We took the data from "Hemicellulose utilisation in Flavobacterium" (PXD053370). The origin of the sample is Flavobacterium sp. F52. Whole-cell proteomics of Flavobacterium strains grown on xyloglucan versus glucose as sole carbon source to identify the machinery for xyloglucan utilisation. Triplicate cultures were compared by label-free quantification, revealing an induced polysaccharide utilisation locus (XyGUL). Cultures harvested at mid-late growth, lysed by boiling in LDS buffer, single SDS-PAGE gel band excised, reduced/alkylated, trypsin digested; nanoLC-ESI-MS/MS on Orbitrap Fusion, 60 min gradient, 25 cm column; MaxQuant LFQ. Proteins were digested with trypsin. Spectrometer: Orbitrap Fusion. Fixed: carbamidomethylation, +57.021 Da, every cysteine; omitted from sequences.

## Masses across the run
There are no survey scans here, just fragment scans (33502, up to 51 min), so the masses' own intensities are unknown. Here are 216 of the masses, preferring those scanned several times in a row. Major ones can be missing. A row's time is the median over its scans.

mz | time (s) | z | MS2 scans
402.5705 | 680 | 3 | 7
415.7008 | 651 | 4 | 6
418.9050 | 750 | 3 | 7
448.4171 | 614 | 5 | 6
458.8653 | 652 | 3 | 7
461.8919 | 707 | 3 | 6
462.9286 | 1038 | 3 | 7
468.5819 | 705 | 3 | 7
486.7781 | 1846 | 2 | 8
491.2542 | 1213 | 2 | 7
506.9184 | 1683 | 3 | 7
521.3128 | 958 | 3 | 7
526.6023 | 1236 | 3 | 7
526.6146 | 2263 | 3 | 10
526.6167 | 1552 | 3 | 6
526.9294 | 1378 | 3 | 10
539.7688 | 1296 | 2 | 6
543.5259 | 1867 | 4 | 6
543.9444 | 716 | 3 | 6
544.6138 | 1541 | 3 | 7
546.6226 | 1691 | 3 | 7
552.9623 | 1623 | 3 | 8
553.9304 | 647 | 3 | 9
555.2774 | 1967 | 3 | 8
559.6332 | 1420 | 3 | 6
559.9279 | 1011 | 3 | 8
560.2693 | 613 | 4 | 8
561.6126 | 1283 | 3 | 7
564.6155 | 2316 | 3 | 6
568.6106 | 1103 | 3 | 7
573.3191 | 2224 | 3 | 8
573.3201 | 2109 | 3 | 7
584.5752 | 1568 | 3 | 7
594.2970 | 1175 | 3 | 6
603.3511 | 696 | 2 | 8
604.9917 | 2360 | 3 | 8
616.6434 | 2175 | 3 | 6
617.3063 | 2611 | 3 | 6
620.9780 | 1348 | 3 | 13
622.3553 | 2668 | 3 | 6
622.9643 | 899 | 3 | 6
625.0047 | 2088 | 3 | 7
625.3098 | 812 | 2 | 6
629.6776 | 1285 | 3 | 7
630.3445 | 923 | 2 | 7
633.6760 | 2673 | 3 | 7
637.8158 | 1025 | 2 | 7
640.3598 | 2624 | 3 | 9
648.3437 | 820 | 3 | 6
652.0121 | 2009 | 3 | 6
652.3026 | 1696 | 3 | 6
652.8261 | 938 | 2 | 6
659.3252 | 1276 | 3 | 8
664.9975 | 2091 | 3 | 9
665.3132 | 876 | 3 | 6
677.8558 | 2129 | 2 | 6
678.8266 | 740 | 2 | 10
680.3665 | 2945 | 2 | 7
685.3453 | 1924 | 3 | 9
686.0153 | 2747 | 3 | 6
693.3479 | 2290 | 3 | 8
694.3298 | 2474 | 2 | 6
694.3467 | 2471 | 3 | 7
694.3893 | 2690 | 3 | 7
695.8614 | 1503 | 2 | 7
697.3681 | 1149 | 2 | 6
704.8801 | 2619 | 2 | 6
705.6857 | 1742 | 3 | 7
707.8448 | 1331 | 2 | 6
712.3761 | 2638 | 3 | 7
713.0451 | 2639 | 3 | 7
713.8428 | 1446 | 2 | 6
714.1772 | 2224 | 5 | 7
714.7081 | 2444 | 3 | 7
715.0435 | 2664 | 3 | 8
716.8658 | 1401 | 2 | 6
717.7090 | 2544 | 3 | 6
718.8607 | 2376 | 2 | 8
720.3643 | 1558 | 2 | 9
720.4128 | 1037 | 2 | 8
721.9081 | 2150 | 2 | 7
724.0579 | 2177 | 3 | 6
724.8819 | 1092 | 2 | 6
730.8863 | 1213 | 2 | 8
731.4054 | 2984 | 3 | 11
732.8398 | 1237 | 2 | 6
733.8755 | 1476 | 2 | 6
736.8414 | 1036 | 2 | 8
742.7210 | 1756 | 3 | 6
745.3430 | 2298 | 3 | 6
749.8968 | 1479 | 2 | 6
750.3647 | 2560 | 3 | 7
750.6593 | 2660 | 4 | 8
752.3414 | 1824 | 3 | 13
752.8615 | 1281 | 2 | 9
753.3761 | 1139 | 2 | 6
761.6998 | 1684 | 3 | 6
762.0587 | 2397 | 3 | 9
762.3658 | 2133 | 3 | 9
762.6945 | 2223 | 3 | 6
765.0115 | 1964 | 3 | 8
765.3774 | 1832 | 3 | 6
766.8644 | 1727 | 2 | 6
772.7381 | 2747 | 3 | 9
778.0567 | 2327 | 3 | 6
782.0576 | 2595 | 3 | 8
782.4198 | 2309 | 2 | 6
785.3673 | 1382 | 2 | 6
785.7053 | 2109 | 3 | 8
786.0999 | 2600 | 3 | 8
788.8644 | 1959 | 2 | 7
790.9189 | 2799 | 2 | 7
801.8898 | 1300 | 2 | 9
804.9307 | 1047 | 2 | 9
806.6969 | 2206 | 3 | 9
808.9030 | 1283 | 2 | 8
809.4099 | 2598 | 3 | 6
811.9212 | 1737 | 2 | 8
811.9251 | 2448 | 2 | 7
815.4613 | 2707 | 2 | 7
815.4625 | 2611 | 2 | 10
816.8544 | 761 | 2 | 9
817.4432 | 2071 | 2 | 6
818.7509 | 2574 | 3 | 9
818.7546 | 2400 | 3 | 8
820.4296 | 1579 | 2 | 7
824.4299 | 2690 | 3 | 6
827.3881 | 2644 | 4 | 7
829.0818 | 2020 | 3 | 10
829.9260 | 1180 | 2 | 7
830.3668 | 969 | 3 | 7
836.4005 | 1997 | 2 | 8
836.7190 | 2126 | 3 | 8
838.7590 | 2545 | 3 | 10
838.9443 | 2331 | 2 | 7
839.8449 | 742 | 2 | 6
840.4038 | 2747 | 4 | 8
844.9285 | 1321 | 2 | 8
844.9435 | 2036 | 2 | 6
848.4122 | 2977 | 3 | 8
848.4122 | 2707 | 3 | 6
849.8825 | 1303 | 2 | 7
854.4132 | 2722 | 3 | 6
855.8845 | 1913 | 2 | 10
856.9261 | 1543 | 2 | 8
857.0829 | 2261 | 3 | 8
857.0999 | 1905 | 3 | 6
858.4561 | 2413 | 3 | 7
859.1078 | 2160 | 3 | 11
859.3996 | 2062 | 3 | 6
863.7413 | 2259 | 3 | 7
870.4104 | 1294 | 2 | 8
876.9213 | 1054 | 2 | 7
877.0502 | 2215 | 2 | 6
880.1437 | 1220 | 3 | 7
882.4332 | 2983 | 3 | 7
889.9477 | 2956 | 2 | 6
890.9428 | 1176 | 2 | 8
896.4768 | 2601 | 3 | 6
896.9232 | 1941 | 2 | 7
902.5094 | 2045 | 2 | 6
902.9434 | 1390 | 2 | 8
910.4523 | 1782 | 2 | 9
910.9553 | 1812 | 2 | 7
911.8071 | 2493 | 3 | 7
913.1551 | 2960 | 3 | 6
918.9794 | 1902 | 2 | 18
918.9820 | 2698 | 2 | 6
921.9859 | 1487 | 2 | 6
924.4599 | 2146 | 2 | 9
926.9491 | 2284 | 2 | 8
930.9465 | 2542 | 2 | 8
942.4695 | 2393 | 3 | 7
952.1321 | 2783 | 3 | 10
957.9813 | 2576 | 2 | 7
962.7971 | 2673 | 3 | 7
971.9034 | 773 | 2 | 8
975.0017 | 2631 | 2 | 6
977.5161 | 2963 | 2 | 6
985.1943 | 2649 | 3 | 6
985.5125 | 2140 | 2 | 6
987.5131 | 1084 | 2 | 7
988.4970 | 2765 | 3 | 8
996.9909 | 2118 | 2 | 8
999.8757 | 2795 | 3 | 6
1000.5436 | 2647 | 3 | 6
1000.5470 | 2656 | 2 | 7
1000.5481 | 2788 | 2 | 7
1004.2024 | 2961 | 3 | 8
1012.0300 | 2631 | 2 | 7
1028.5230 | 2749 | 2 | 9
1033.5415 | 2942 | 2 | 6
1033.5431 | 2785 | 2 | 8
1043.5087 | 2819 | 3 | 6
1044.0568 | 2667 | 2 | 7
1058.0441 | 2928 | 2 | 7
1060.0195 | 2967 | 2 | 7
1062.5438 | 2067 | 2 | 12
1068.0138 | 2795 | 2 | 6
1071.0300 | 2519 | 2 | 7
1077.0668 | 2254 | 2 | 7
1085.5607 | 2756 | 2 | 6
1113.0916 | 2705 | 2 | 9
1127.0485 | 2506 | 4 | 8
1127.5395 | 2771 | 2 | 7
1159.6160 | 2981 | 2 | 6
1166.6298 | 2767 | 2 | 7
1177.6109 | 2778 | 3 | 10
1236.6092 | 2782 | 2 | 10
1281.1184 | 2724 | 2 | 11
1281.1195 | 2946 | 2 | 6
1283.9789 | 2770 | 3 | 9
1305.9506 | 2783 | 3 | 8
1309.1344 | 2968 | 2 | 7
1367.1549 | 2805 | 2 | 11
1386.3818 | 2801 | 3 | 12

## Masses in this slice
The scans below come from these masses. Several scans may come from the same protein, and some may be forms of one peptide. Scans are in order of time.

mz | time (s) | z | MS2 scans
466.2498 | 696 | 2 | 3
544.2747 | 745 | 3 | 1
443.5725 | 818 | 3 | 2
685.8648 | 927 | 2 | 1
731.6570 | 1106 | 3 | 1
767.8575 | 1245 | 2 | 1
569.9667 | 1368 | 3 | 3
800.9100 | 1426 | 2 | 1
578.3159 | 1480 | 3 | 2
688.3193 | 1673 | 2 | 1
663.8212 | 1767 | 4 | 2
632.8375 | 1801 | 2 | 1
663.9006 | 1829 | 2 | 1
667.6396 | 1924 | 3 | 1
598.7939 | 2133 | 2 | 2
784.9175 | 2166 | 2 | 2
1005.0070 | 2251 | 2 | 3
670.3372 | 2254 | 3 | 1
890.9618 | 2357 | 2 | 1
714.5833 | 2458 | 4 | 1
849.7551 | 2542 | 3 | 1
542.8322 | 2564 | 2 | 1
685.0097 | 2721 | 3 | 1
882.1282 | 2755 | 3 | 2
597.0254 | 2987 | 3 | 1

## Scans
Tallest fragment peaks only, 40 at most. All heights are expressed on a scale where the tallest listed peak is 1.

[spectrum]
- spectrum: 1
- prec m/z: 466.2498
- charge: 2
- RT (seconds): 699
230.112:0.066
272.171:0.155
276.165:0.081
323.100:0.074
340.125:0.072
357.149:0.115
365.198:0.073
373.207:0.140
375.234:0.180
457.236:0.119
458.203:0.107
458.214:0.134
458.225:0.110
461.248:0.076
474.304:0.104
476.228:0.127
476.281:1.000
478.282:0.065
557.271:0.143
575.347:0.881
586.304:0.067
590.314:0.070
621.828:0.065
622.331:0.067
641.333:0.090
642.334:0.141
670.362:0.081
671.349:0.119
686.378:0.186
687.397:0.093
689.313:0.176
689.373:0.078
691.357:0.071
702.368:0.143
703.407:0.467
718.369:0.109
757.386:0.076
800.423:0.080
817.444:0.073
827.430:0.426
Match: NNQVTVTR
Certainty: near certain
Protein: Pyrroline-5-carboxylate reductase (proC, A0ABY0LCJ0, Flavobacterium anhuiense)
Identified fragments:
276.165 → y2
340.125 → b3-NH3
357.149 → b3
375.234 → y3
476.281 → y4
557.271 → b5
575.347 → y5
686.378 → y6-NH3
703.407 → y6
757.386 → b7
800.423 → y7-NH3
817.444 → y7

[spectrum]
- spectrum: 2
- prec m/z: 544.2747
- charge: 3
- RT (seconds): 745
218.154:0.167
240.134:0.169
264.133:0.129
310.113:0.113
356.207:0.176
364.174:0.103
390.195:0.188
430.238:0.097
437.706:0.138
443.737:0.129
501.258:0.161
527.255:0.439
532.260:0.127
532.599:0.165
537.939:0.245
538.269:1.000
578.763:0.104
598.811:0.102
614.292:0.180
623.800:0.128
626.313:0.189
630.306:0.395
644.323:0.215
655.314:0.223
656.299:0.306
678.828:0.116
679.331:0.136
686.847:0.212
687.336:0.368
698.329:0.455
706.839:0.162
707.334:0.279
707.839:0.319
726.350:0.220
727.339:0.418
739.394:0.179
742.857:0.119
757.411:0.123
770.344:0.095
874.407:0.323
Match: none found
Several fragments fit a peptide of similar m/z: EKKEEIFAQHGDAK, charge 3, m/z 543.94; its peaks: y4 390.195, y5 527.255, b5 644.323, y6 655.314, y7 726.350, b6 757.411

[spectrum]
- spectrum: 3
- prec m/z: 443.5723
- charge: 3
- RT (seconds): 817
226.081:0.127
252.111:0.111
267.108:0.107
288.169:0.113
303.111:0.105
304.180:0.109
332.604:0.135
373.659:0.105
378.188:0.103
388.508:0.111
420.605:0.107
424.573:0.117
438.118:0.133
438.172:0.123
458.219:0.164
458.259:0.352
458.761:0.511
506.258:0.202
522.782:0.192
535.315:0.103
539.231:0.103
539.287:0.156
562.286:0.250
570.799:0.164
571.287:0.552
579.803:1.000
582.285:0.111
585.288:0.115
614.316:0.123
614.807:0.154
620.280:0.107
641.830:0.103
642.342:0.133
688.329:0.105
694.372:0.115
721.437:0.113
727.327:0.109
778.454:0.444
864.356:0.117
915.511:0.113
Match: GLNEHGIINHPK
Certainty: very likely
Protein: Twin-arginine translocation pathway signal protein (NU08_4191, A0A444VT22, Flavobacterium anhuiense)
Identified fragments:
267.108 → internal-EH
438.172 → internal-NEHG
458.259 → y8²⁺
522.782 → y9²⁺
570.799 → y10-H2O²⁺
571.287 → y10-NH3²⁺
579.803 → y10²⁺
721.437 → y6
778.454 → y7
915.511 → y8

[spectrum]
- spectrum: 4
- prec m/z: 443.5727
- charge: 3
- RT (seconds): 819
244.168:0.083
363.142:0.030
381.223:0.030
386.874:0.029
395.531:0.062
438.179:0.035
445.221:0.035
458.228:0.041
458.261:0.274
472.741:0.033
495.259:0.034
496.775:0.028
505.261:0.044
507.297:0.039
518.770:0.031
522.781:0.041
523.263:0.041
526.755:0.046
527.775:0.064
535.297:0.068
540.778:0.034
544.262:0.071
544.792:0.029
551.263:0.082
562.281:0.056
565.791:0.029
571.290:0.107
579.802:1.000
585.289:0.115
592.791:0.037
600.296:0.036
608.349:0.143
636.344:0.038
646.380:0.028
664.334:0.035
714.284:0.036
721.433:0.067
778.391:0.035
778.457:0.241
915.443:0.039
Same precursor as scan 3 and at about the same time. The peaks in common include that scan's y6, y7, y8²⁺, y9²⁺ and y10²⁺.
Match: GLNEHGIINHPK
Certainty: near certain
Protein: Twin-arginine translocation pathway signal protein (NU08_4191, A0A444VT22, Flavobacterium anhuiense)
Identified fragments:
244.168 → y2
381.223 → y3
386.874 → y10³⁺
458.261 → y8²⁺
522.781 → y9²⁺
571.290 → y10-NH3²⁺
579.802 → y10²⁺
608.349 → y5
636.344 → y11²⁺
721.433 → y6
778.457 → y7

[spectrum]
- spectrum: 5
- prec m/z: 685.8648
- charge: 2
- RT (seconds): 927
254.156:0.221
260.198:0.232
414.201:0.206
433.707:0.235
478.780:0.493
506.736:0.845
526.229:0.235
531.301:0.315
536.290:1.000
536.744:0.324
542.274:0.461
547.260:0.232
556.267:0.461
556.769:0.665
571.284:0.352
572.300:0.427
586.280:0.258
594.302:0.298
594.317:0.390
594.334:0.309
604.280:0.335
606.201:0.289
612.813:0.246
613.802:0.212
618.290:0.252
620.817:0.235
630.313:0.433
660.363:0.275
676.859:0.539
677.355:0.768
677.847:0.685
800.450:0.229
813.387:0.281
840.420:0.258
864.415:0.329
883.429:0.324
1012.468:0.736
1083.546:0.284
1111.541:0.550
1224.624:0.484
Match: LADDRPSQEVIK
Certainty: near certain
Identified fragments:
260.198 → y2
433.707 → b8-NH3²⁺
478.780 → y8²⁺
506.736 → b9²⁺
536.290 → y9²⁺
547.260 → b10-H2O²⁺
556.267 → b10²⁺
571.284 → b5
612.813 → b11²⁺
620.817 → y11-NH3²⁺
676.859 → precursor-H2O²⁺
677.355 → precursor-NH3²⁺
800.450 → y7
883.429 → b8
1012.468 → b9
1083.546 → a10
1111.541 → b10
1224.624 → b11

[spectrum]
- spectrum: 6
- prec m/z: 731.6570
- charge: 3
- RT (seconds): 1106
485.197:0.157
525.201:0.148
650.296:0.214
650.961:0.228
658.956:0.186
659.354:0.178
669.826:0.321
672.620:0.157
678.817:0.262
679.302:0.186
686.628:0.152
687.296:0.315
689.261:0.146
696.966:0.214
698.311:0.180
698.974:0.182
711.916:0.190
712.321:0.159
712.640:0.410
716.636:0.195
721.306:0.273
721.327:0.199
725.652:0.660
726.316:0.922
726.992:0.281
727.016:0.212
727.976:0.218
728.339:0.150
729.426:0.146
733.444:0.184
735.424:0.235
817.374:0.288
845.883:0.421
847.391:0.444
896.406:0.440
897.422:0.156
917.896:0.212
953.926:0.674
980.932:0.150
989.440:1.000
Match: TNADTGFMHESFHKDDVNK
Certainty: very likely
Protein: Twin-arginine translocation pathway signal protein (NU08_4191, A0A444VT22, Flavobacterium anhuiense)
Identified fragments:
485.197 → b5-H2O
725.652 → precursor-H2O³⁺
817.374 → y13²⁺
845.883 → y14²⁺
896.406 → y15²⁺
953.926 → y16²⁺
980.932 → y17-NH3²⁺
989.440 → y17²⁺

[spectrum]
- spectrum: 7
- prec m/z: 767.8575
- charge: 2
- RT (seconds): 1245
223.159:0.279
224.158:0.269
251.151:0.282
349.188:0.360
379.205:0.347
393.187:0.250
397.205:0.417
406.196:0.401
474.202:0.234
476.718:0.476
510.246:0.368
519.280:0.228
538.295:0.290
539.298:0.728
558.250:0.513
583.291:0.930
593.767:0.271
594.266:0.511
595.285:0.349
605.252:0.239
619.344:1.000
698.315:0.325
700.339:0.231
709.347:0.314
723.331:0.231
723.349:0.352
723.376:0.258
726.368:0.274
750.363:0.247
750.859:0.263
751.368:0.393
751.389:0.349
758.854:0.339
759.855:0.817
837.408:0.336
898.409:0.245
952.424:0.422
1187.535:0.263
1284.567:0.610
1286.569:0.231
Match: HLGAMQAQDYAMAK
Certainty: near certain
Identified fragments:
223.159 → a2
251.151 → b2
349.188 → y3
379.205 → b4
476.718 → b9²⁺
510.246 → b5
558.250 → b10²⁺
583.291 → y5
593.767 → b11²⁺
698.315 → y6
709.347 → b7
758.854 → precursor-H2O²⁺
837.408 → b8
952.424 → b9
1284.567 → y12

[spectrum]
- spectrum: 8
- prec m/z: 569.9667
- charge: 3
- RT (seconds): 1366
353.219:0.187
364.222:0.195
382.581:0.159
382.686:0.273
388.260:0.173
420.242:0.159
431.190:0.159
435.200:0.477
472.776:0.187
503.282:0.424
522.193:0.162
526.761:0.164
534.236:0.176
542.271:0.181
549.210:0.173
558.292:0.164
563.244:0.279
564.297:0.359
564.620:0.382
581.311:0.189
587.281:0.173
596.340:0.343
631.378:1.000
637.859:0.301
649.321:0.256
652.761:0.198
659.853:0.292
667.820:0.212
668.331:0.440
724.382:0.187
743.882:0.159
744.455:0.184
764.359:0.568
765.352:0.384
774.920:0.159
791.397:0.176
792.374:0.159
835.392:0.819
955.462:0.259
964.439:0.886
Match: YRDLTDAEIKELNK
Certainty: near certain
Identified fragments:
364.222 → y6-NH3²⁺
382.686 → b6²⁺
435.200 → b3
472.776 → y8²⁺
503.282 → y4
564.297 → precursor-NH3³⁺
631.378 → y5
649.321 → b5
667.820 → b11²⁺
724.382 → b12²⁺
744.455 → y6
764.359 → b6
835.392 → b7
964.439 → b8

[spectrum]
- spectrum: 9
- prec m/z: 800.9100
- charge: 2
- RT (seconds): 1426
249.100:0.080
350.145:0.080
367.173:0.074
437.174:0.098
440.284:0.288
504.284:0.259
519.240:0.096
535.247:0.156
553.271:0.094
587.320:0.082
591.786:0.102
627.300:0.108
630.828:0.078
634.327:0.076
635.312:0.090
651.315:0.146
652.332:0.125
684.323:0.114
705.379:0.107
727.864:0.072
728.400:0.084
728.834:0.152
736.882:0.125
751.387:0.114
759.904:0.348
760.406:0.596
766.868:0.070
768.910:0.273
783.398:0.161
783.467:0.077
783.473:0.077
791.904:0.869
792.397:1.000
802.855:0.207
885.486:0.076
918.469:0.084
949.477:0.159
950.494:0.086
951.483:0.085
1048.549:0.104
Match: QHTSVVNAIM[+15.9949]PLM[+15.9949]K
Certainty: near certain
Identified fragments:
249.100 → b2-NH3
350.145 → b3-NH3
367.173 → b3
437.174 → b4-NH3
440.284 → y4-CH4SO
504.284 → y4
553.271 → b5
587.320 → y5-CH4SO
634.327 → b6-H2O
635.312 → b6-NH3
651.315 → y5
652.332 → b6
727.864 → b13²⁺
736.882 → y13²⁺
768.910 → precursor-CH4SO²⁺
791.904 → precursor-H2O²⁺
792.397 → precursor-NH3²⁺
885.486 → y8-CH4SO
949.477 → y8
950.494 → b9
1048.549 → y9

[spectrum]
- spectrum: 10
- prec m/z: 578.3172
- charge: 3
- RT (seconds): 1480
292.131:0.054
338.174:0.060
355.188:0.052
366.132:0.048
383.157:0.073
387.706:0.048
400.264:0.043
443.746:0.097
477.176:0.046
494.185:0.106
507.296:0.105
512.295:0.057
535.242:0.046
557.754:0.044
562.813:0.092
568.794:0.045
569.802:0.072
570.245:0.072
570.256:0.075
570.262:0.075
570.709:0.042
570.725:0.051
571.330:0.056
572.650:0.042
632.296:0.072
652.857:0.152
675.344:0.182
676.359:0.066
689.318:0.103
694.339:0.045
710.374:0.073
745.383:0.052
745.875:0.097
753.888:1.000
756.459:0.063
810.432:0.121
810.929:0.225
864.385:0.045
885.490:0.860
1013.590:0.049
Match: LLSDYQKPLYSHIR
Certainty: toss-up
Alternatives: LISDYQKPLYSHIR (toss-up)
Leucine and isoleucine cannot be told apart here.
Protein: RNA polymerase sigma-70 factor, ECF subfamily (SAMN02927916_2767, A0ABY0LTW1, Flavobacterium anhuiense)
Identified fragments for the leading candidate:
292.131 → internal-YQ
366.132 → internal-SDY
494.185 → internal-SDYQ
507.296 → y8²⁺
512.295 → y4
562.813 → y9-NH3²⁺
571.330 → y9²⁺
572.650 → precursor-NH3³⁺
652.857 → y10²⁺
710.374 → y11²⁺
745.383 → y12-NH3²⁺
753.888 → y12²⁺
810.432 → y13²⁺
810.929 → y13²⁺ iso1
885.490 → y7
1013.590 → y8

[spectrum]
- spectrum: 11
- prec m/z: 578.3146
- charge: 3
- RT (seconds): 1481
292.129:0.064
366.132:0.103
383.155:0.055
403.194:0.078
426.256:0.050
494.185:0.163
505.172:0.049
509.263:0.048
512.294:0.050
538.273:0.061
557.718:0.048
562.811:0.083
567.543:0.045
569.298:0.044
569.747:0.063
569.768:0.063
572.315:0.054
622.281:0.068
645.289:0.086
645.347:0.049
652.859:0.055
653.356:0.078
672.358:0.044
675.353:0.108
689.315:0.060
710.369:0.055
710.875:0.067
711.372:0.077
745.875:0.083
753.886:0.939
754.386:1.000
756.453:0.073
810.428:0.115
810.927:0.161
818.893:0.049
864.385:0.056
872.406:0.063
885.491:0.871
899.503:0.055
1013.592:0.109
Match: LLSDYQKPLYSHIR
Certainty: toss-up
Alternatives: LISDYQKPLYSHIR (toss-up)
Leucine and isoleucine cannot be told apart here.
Protein: RNA polymerase sigma-70 factor, ECF subfamily (SAMN02927916_2767, A0ABY0LTW1, Flavobacterium anhuiense)
Identified fragments for the leading candidate:
292.129 → internal-YQ
494.185 → internal-SDYQ
512.294 → y4
562.811 → y9-NH3²⁺
572.315 → precursor-H2O³⁺
652.859 → y10²⁺
653.356 → y10²⁺ iso1
675.353 → y5
710.369 → y11²⁺
710.875 → y11²⁺ iso1
711.372 → y11²⁺ iso2
753.886 → y12²⁺
754.386 → y12²⁺ iso1
810.428 → y13²⁺
810.927 → y13²⁺ iso1
885.491 → y7
1013.592 → y8

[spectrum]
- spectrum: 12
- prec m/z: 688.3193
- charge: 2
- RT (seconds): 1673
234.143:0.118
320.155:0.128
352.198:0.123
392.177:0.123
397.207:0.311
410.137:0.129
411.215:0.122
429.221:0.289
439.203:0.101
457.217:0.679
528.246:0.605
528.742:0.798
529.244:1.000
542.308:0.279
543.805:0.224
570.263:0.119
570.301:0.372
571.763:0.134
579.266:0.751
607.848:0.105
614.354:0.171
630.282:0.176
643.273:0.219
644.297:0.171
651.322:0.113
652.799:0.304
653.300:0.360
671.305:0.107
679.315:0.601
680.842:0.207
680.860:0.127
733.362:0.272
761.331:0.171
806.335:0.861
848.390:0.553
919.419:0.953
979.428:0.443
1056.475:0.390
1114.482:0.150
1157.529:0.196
Match: AFTHLYDMYSK
Certainty: near certain
Protein: RNA polymerase sigma factor (NU08_2319, A0A444VYT8, Flavobacterium anhuiense)
Identified fragments:
234.143 → y2
352.198 → internal-THL
392.177 → internal-LYD
397.207 → y3
410.137 → internal-YDM
429.221 → a4
439.203 → b4-H2O
457.217 → b4
528.246 → y4
528.742 → y8²⁺
529.244 → y8²⁺ iso1
542.308 → a5
570.263 → y9-H2O²⁺
570.301 → b5
579.266 → y9²⁺
643.273 → y5
652.799 → y10²⁺
653.300 → y10²⁺ iso1
679.315 → precursor-H2O²⁺
733.362 → b6
806.335 → y6
848.390 → b7
919.419 → y7
979.428 → b8
1056.475 → y8
1157.529 → y9

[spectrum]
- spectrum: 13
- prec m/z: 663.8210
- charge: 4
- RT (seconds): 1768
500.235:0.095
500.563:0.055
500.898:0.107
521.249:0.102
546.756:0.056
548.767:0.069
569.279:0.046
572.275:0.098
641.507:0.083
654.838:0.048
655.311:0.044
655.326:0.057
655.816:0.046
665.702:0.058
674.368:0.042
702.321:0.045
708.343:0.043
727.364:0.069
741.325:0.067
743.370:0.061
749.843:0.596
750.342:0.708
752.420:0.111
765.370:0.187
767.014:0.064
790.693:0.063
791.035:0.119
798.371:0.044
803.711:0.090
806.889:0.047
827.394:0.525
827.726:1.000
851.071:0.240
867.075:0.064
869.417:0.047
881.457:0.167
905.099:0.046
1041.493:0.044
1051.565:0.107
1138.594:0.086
Match: TAADDRLPNSIPEEERDYYLER
Certainty: very likely
Identified fragments:
500.235 → y11³⁺
521.249 → b10²⁺
569.279 → b11-NH3²⁺
572.275 → y8²⁺
741.325 → y11-NH3²⁺
743.370 → b7
749.843 → y11²⁺
750.342 → y11²⁺ iso1
765.370 → y18³⁺
803.711 → y19³⁺
827.394 → y20³⁺
827.726 → y20³⁺ iso1
851.071 → y21³⁺
1041.493 → b10
Another precursor seems to contribute: TSSGLEYVITEK, charge 2, m/z 663.84; its peaks: y6 752.420, y7 881.457, y9 1051.565, y10 1138.594

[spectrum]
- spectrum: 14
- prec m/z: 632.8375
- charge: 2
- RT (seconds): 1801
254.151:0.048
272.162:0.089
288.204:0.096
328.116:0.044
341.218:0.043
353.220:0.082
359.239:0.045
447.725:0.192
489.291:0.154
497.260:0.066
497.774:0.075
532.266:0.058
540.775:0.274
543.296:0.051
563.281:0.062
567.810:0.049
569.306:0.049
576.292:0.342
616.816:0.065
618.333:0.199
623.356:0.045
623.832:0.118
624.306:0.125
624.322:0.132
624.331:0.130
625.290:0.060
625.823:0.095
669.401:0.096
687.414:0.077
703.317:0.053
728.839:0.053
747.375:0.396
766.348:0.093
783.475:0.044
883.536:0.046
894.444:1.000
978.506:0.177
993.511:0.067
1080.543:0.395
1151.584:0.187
Match: IASVFEEWRK
Certainty: near certain
Identified fragments:
254.151 → b3-H2O
272.162 → b3
353.220 → b4-H2O
447.725 → y6²⁺
489.291 → y3
497.260 → y7²⁺
532.266 → y8-NH3²⁺
540.775 → y8²⁺
576.292 → y9²⁺
618.333 → y4
623.832 → precursor-H2O²⁺
624.322 → precursor-NH3²⁺
624.331 → precursor-H2O²⁺ iso1
747.375 → y5
894.444 → y6
993.511 → y7
1080.543 → y8
1151.584 → y9

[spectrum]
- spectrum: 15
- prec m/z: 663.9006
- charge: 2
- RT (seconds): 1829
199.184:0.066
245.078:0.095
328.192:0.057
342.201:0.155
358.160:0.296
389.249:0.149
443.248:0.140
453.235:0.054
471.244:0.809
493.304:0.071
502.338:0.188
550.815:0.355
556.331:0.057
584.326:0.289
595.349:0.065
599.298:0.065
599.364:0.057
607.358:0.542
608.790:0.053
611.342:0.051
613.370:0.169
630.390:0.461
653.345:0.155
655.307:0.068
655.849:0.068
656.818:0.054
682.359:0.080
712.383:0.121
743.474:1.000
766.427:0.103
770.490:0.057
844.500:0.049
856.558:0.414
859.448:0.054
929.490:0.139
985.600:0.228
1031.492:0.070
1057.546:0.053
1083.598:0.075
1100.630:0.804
Match: ILDEIIQINKK
Certainty: near certain
Identified fragments:
245.078 → internal-DE
342.201 → b3
358.160 → internal-LDE
389.249 → y3
443.248 → a4
453.235 → b4-H2O
471.244 → b4
493.304 → y8²⁺
502.338 → y4
550.815 → y9²⁺
556.331 → a5
584.326 → b5
607.358 → y10²⁺
613.370 → y5-NH3
630.390 → y5
743.474 → y6
856.558 → y7
985.600 → y8
1083.598 → y9-NH3
1100.630 → y9

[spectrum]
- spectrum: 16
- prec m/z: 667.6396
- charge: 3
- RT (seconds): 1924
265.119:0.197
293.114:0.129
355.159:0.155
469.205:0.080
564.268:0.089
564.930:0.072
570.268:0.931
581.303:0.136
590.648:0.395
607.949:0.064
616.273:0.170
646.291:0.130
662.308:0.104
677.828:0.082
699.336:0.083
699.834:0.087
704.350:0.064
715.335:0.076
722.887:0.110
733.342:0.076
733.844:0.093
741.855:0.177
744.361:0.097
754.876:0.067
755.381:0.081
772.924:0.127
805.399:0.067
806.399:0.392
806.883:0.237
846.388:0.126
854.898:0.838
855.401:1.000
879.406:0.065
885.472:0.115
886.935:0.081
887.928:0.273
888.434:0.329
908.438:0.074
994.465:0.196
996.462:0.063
Match: YEPEQNFVSYYYKDR
Certainty: very likely
Identified fragments:
265.119 → a2
293.114 → b2
355.159 → internal-PEQ
469.205 → internal-PEQN
564.268 → y4-NH3
570.268 → y13³⁺
581.303 → y4
616.273 → internal-PEQNF
677.828 → y10²⁺
733.342 → y11-NH3²⁺
733.844 → y11-NH3²⁺ iso1
741.855 → y11²⁺
744.361 → y5
846.388 → y13-NH3²⁺
854.898 → y13²⁺
855.401 → y13²⁺ iso1
994.465 → y7

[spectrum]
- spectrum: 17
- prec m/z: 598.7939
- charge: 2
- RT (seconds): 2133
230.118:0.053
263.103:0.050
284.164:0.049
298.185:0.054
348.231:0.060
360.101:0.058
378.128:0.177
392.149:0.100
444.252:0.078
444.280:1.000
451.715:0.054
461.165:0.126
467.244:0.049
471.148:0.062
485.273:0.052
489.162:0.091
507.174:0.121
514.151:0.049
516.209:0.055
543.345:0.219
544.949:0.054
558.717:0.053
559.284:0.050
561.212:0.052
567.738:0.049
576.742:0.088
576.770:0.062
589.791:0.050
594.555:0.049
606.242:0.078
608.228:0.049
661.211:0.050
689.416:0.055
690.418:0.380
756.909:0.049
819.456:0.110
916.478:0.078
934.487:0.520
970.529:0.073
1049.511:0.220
Match: FDDEFVPSLK
Certainty: near certain
Identified fragments:
263.103 → b2
360.101 → internal-DDE
378.128 → b3
444.280 → y4
489.162 → b4-H2O
507.174 → b4
543.345 → y5
589.791 → precursor-H2O²⁺
690.418 → y6
819.456 → y7
916.478 → y8-H2O
934.487 → y8
1049.511 → y9

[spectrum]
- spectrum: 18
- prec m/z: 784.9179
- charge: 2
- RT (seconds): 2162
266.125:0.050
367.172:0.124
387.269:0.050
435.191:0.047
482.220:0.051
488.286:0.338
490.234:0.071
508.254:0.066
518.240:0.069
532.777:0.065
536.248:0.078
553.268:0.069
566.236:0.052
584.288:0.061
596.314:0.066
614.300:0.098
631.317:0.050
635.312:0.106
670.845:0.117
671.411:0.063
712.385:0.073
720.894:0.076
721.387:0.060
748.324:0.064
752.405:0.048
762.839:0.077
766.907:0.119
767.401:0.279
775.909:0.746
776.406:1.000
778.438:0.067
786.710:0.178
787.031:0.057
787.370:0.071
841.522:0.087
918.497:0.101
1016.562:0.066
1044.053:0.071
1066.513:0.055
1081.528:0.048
Against scan 9, the neutral mass is about 31.98 Da lighter. Shared peaks include that scan's b3 and b5. Shifted by that mass, divided by the ion's charge: scan 9's y9 to 1016.562, y13²⁺ to 720.894.
Match: QHTSVVNAIMPLMK
Certainty: very likely
Identified fragments:
266.125 → b2
367.172 → b3
488.286 → y4
536.248 → b5-NH3
553.268 → b5
635.312 → b6-NH3
712.385 → y13-NH3²⁺
720.894 → y13²⁺
775.909 → precursor-H2O²⁺
776.406 → precursor-NH3²⁺
1016.562 → y9
1081.528 → b10

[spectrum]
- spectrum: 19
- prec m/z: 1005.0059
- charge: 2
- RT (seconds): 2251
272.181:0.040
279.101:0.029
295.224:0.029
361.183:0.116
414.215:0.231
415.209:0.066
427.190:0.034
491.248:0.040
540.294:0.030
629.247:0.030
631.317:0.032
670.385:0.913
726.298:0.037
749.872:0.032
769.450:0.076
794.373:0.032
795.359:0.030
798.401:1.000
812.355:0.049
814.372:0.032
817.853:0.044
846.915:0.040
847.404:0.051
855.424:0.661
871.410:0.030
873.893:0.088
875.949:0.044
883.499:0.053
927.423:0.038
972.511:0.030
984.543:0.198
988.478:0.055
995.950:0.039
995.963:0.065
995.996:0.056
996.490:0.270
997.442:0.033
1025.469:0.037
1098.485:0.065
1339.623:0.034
Match: WINPGDENVTNVPVIADR
Certainty: near certain
Identified fragments:
361.183 → y3
414.215 → b3
670.385 → y6
749.872 → y14²⁺
769.450 → y7
798.401 → y15²⁺
812.355 → b7
846.915 → y16-NH3²⁺
855.424 → y16²⁺
883.499 → y8
984.543 → y9
995.996 → precursor-H2O²⁺
996.490 → precursor-NH3²⁺
1025.469 → b9
1339.623 → b12

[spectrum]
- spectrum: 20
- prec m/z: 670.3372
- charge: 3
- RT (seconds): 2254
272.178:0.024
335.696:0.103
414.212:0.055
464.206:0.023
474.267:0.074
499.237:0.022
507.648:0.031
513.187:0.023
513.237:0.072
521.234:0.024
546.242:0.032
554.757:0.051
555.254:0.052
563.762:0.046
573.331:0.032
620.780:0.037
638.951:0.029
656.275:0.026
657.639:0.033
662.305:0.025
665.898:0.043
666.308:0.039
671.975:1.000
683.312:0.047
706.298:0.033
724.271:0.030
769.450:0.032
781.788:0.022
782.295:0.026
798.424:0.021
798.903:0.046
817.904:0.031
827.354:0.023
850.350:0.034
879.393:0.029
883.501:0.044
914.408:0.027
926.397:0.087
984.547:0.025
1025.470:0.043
The same neutral mass as scan 19, in a different charge state and at about the same time. The peaks in common include that scan's b3, b9, y7, y8 and y9.
Match: WINPGDENVTNVPVIADR
Certainty: near certain
Identified fragments:
272.178 → a2
335.696 → y6²⁺
414.212 → b3
474.267 → y4
573.331 → y5
683.312 → b6
769.450 → y7
883.501 → y8
926.397 → b8
984.547 → y9
1025.470 → b9

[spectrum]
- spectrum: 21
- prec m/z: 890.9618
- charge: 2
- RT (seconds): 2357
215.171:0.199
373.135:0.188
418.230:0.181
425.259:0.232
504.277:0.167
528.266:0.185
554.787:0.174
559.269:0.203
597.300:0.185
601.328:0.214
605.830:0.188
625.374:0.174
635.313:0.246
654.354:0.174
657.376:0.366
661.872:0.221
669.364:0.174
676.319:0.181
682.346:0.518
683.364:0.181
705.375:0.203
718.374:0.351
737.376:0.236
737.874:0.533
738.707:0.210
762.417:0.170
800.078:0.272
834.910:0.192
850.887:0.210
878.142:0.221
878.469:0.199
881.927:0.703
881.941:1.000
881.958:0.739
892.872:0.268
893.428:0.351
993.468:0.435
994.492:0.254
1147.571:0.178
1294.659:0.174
Match: RIAFQDFDLSGIAAEK
Certainty: very likely
Identified fragments:
418.230 → y4
597.300 → b10²⁺
682.346 → b12²⁺
878.469 → b7
881.958 → precursor-H2O²⁺
993.468 → b8
1147.571 → y11-H2O

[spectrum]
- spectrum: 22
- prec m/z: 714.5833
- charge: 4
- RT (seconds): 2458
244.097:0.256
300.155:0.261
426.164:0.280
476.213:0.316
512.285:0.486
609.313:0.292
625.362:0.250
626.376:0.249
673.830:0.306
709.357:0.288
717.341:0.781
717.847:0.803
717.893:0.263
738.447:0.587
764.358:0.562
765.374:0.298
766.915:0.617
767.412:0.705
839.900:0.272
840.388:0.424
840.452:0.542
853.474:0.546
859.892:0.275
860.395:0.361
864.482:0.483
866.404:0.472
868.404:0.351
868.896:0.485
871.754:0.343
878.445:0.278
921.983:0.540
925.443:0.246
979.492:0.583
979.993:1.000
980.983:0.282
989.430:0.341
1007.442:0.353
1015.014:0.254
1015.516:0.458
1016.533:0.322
Match: ENPFKDFEIGNMSESNYDLIDLHK
Certainty: near certain
Identified fragments:
244.097 → b2
300.155 → internal-EIG
512.285 → y4
609.313 → y10²⁺
625.362 → y5
673.830 → y11²⁺
717.341 → y12²⁺
717.847 → y12²⁺ iso1
738.447 → y6
764.358 → internal-PFKDFE
839.900 → y14²⁺
853.474 → y7
859.892 → y15-NH3²⁺
860.395 → b7-H2O
868.404 → y15²⁺
989.430 → b8-H2O
1007.442 → b8
1016.533 → y8

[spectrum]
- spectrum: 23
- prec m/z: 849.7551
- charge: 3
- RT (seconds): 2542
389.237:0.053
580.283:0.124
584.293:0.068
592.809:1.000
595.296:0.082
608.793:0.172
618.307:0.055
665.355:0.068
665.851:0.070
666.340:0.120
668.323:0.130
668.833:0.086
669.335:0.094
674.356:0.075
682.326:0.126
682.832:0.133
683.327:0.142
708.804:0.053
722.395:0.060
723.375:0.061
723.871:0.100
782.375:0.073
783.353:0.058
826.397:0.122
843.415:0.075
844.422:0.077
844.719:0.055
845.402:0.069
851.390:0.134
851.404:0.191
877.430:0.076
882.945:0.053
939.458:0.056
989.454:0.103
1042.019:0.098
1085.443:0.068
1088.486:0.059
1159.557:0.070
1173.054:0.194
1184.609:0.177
Match: KPENIDEYIGGFPNDVQEILEK
Certainty: very likely
Protein: Uncharacterized conserved protein YdhG, YjbR/CyaY-like superfamily, DUF1801 family (SAMN02927916_2706, A0ABY0LTI6, Flavobacterium anhuiense)
Identified fragments:
389.237 → y3
580.283 → b10²⁺
584.293 → y10-NH3²⁺
592.809 → y10²⁺
608.793 → b11²⁺
666.340 → y11²⁺
682.326 → b12²⁺
682.832 → b12²⁺ iso1
826.397 → b7
989.454 → b8
1159.557 → b10
1184.609 → y10

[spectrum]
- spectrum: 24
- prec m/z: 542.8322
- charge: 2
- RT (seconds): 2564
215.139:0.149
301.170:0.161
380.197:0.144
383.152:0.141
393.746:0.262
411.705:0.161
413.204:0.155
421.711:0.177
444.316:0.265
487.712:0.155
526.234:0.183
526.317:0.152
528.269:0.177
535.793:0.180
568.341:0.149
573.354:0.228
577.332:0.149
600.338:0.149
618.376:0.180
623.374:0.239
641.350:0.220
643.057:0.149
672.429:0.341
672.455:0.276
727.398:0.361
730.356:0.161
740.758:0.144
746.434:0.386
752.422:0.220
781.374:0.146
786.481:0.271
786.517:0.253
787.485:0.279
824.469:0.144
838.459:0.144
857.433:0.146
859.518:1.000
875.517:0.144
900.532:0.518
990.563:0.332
Match: ALDLVEALIK
Certainty: very likely
Identified fragments:
444.316 → y4
573.354 → y5
641.350 → b6
672.429 → y6
900.532 → y8

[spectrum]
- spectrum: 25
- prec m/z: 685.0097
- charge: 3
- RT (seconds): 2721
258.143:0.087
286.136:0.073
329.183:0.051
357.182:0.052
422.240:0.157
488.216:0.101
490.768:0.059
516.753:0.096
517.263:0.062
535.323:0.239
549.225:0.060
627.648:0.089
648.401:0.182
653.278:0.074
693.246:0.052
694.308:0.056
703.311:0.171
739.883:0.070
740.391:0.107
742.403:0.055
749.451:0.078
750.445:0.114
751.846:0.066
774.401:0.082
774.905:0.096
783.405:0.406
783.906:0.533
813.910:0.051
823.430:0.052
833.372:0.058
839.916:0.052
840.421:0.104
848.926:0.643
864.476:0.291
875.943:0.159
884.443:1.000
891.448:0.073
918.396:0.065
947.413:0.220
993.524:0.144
Match: unknown

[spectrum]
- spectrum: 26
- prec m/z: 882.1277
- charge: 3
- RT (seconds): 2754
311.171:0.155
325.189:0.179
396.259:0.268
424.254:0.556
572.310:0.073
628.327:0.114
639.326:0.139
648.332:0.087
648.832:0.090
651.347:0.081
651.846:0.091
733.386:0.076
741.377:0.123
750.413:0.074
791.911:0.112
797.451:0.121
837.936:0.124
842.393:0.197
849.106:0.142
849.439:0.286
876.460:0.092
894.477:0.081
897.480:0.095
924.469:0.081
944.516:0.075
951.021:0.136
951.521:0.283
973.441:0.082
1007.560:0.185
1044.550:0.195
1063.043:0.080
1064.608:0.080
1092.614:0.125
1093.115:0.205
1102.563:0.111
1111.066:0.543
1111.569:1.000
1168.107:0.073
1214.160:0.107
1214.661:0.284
Match: VPNIPYLFGNLDGTVFFNDVFKK
Certainty: very likely
Identified fragments:
311.171 → b3
396.259 → a4
424.254 → b4
572.310 → y9²⁺
651.347 → y11²⁺
651.846 → y11²⁺ iso1
733.386 → y6-NH3
750.413 → y6
797.451 → b7
849.106 → y22³⁺
849.439 → y22³⁺ iso1
876.460 → precursor-NH3³⁺
897.480 → y7
924.469 → y16²⁺
944.516 → b8
1044.550 → y8
1102.563 → y19-NH3²⁺
1111.066 → y19²⁺
1111.569 → y19²⁺ iso1

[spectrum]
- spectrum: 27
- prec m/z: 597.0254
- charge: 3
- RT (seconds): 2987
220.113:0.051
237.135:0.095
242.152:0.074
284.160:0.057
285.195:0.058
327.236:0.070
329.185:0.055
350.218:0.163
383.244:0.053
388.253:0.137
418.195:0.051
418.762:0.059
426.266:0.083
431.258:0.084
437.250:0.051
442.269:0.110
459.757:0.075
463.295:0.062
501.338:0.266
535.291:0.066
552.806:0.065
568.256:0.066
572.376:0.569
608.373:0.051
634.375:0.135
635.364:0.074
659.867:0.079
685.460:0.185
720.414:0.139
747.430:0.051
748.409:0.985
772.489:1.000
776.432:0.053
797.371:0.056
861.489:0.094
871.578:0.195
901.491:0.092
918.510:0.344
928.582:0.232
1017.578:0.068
Match: VHIIGGGNLGVSIALGIAK
Certainty: near certain
Protein: Pyrroline-5-carboxylate reductase (proC, A0ABY0LCJ0, Flavobacterium anhuiense)
Identified fragments:
237.135 → b2
350.218 → b3
388.253 → y4
431.258 → b9²⁺
459.757 → b10²⁺
463.295 → b4
501.338 → y5
552.806 → b12²⁺
572.376 → y6
634.375 → b7
685.460 → y7
720.414 → a8
748.409 → b8
772.489 → y8
861.489 → b9
871.578 → y9
901.491 → b10-NH3
918.510 → b10
928.582 → y10
1017.578 → b11

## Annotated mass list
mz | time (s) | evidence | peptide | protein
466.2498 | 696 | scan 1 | NNQVTVTR | proC
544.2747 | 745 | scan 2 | unknown | -
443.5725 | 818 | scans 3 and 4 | GLNEHGIINHPK | Twin-arginine translocation pathway signal protein (A0A444VT22)
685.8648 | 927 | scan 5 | LADDRPSQEVIK | -
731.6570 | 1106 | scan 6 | TNADTGFMHESFHKDDVNK | Twin-arginine translocation pathway signal protein (A0A444VT22)
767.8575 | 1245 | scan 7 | HLGAMQAQDYAMAK | -
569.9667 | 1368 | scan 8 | YRDLTDAEIKELNK | -
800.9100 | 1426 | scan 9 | QHTSVVNAIM[+15.9949]PLM[+15.9949]K | -
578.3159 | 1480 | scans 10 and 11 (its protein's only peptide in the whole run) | LLSDYQKPLYSHIR (I or L uncertain) | RNA polymerase sigma-70 factor, ECF subfamily (A0ABY0LTW1) (rests on one peptide)
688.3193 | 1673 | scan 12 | AFTHLYDMYSK | RNA polymerase sigma factor (A0A444VYT8)
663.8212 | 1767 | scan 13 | TAADDRLPNSIPEEERDYYLER | -
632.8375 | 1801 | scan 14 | IASVFEEWRK | -
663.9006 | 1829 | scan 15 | ILDEIIQINKK | -
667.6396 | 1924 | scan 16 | YEPEQNFVSYYYKDR | -
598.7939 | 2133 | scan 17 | FDDEFVPSLK | -
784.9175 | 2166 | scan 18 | QHTSVVNAIMPLMK | -
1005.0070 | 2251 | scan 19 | WINPGDENVTNVPVIADR | -
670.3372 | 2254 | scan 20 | WINPGDENVTNVPVIADR | -
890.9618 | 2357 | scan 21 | RIAFQDFDLSGIAAEK | -
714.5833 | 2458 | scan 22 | ENPFKDFEIGNMSESNYDLIDLHK | -
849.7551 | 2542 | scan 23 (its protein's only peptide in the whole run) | KPENIDEYIGGFPNDVQEILEK | Uncharacterized conserved protein YdhG, YjbR/CyaY-like superfamily, DUF1801 family (A0ABY0LTI6) (rests on one peptide)
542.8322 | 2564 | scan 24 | ALDLVEALIK | -
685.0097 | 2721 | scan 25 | unknown | -
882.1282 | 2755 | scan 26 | VPNIPYLFGNLDGTVFFNDVFKK | -
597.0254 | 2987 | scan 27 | VHIIGGGNLGVSIALGIAK | proC

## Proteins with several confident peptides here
- Scans 1 and 27: 2 peptides of Pyrroline-5-carboxylate reductase (proC, A0ABY0LCJ0, Flavobacterium anhuiense). These scans cover residues 3-21 and 25-32 of its 258 residues.
- Scans 3, 4 and 6: 2 peptides of Twin-arginine translocation pathway signal protein (NU08_4191, A0A444VT22, Flavobacterium anhuiense). These scans cover residues 321-332 and 436-454 of its 487 residues.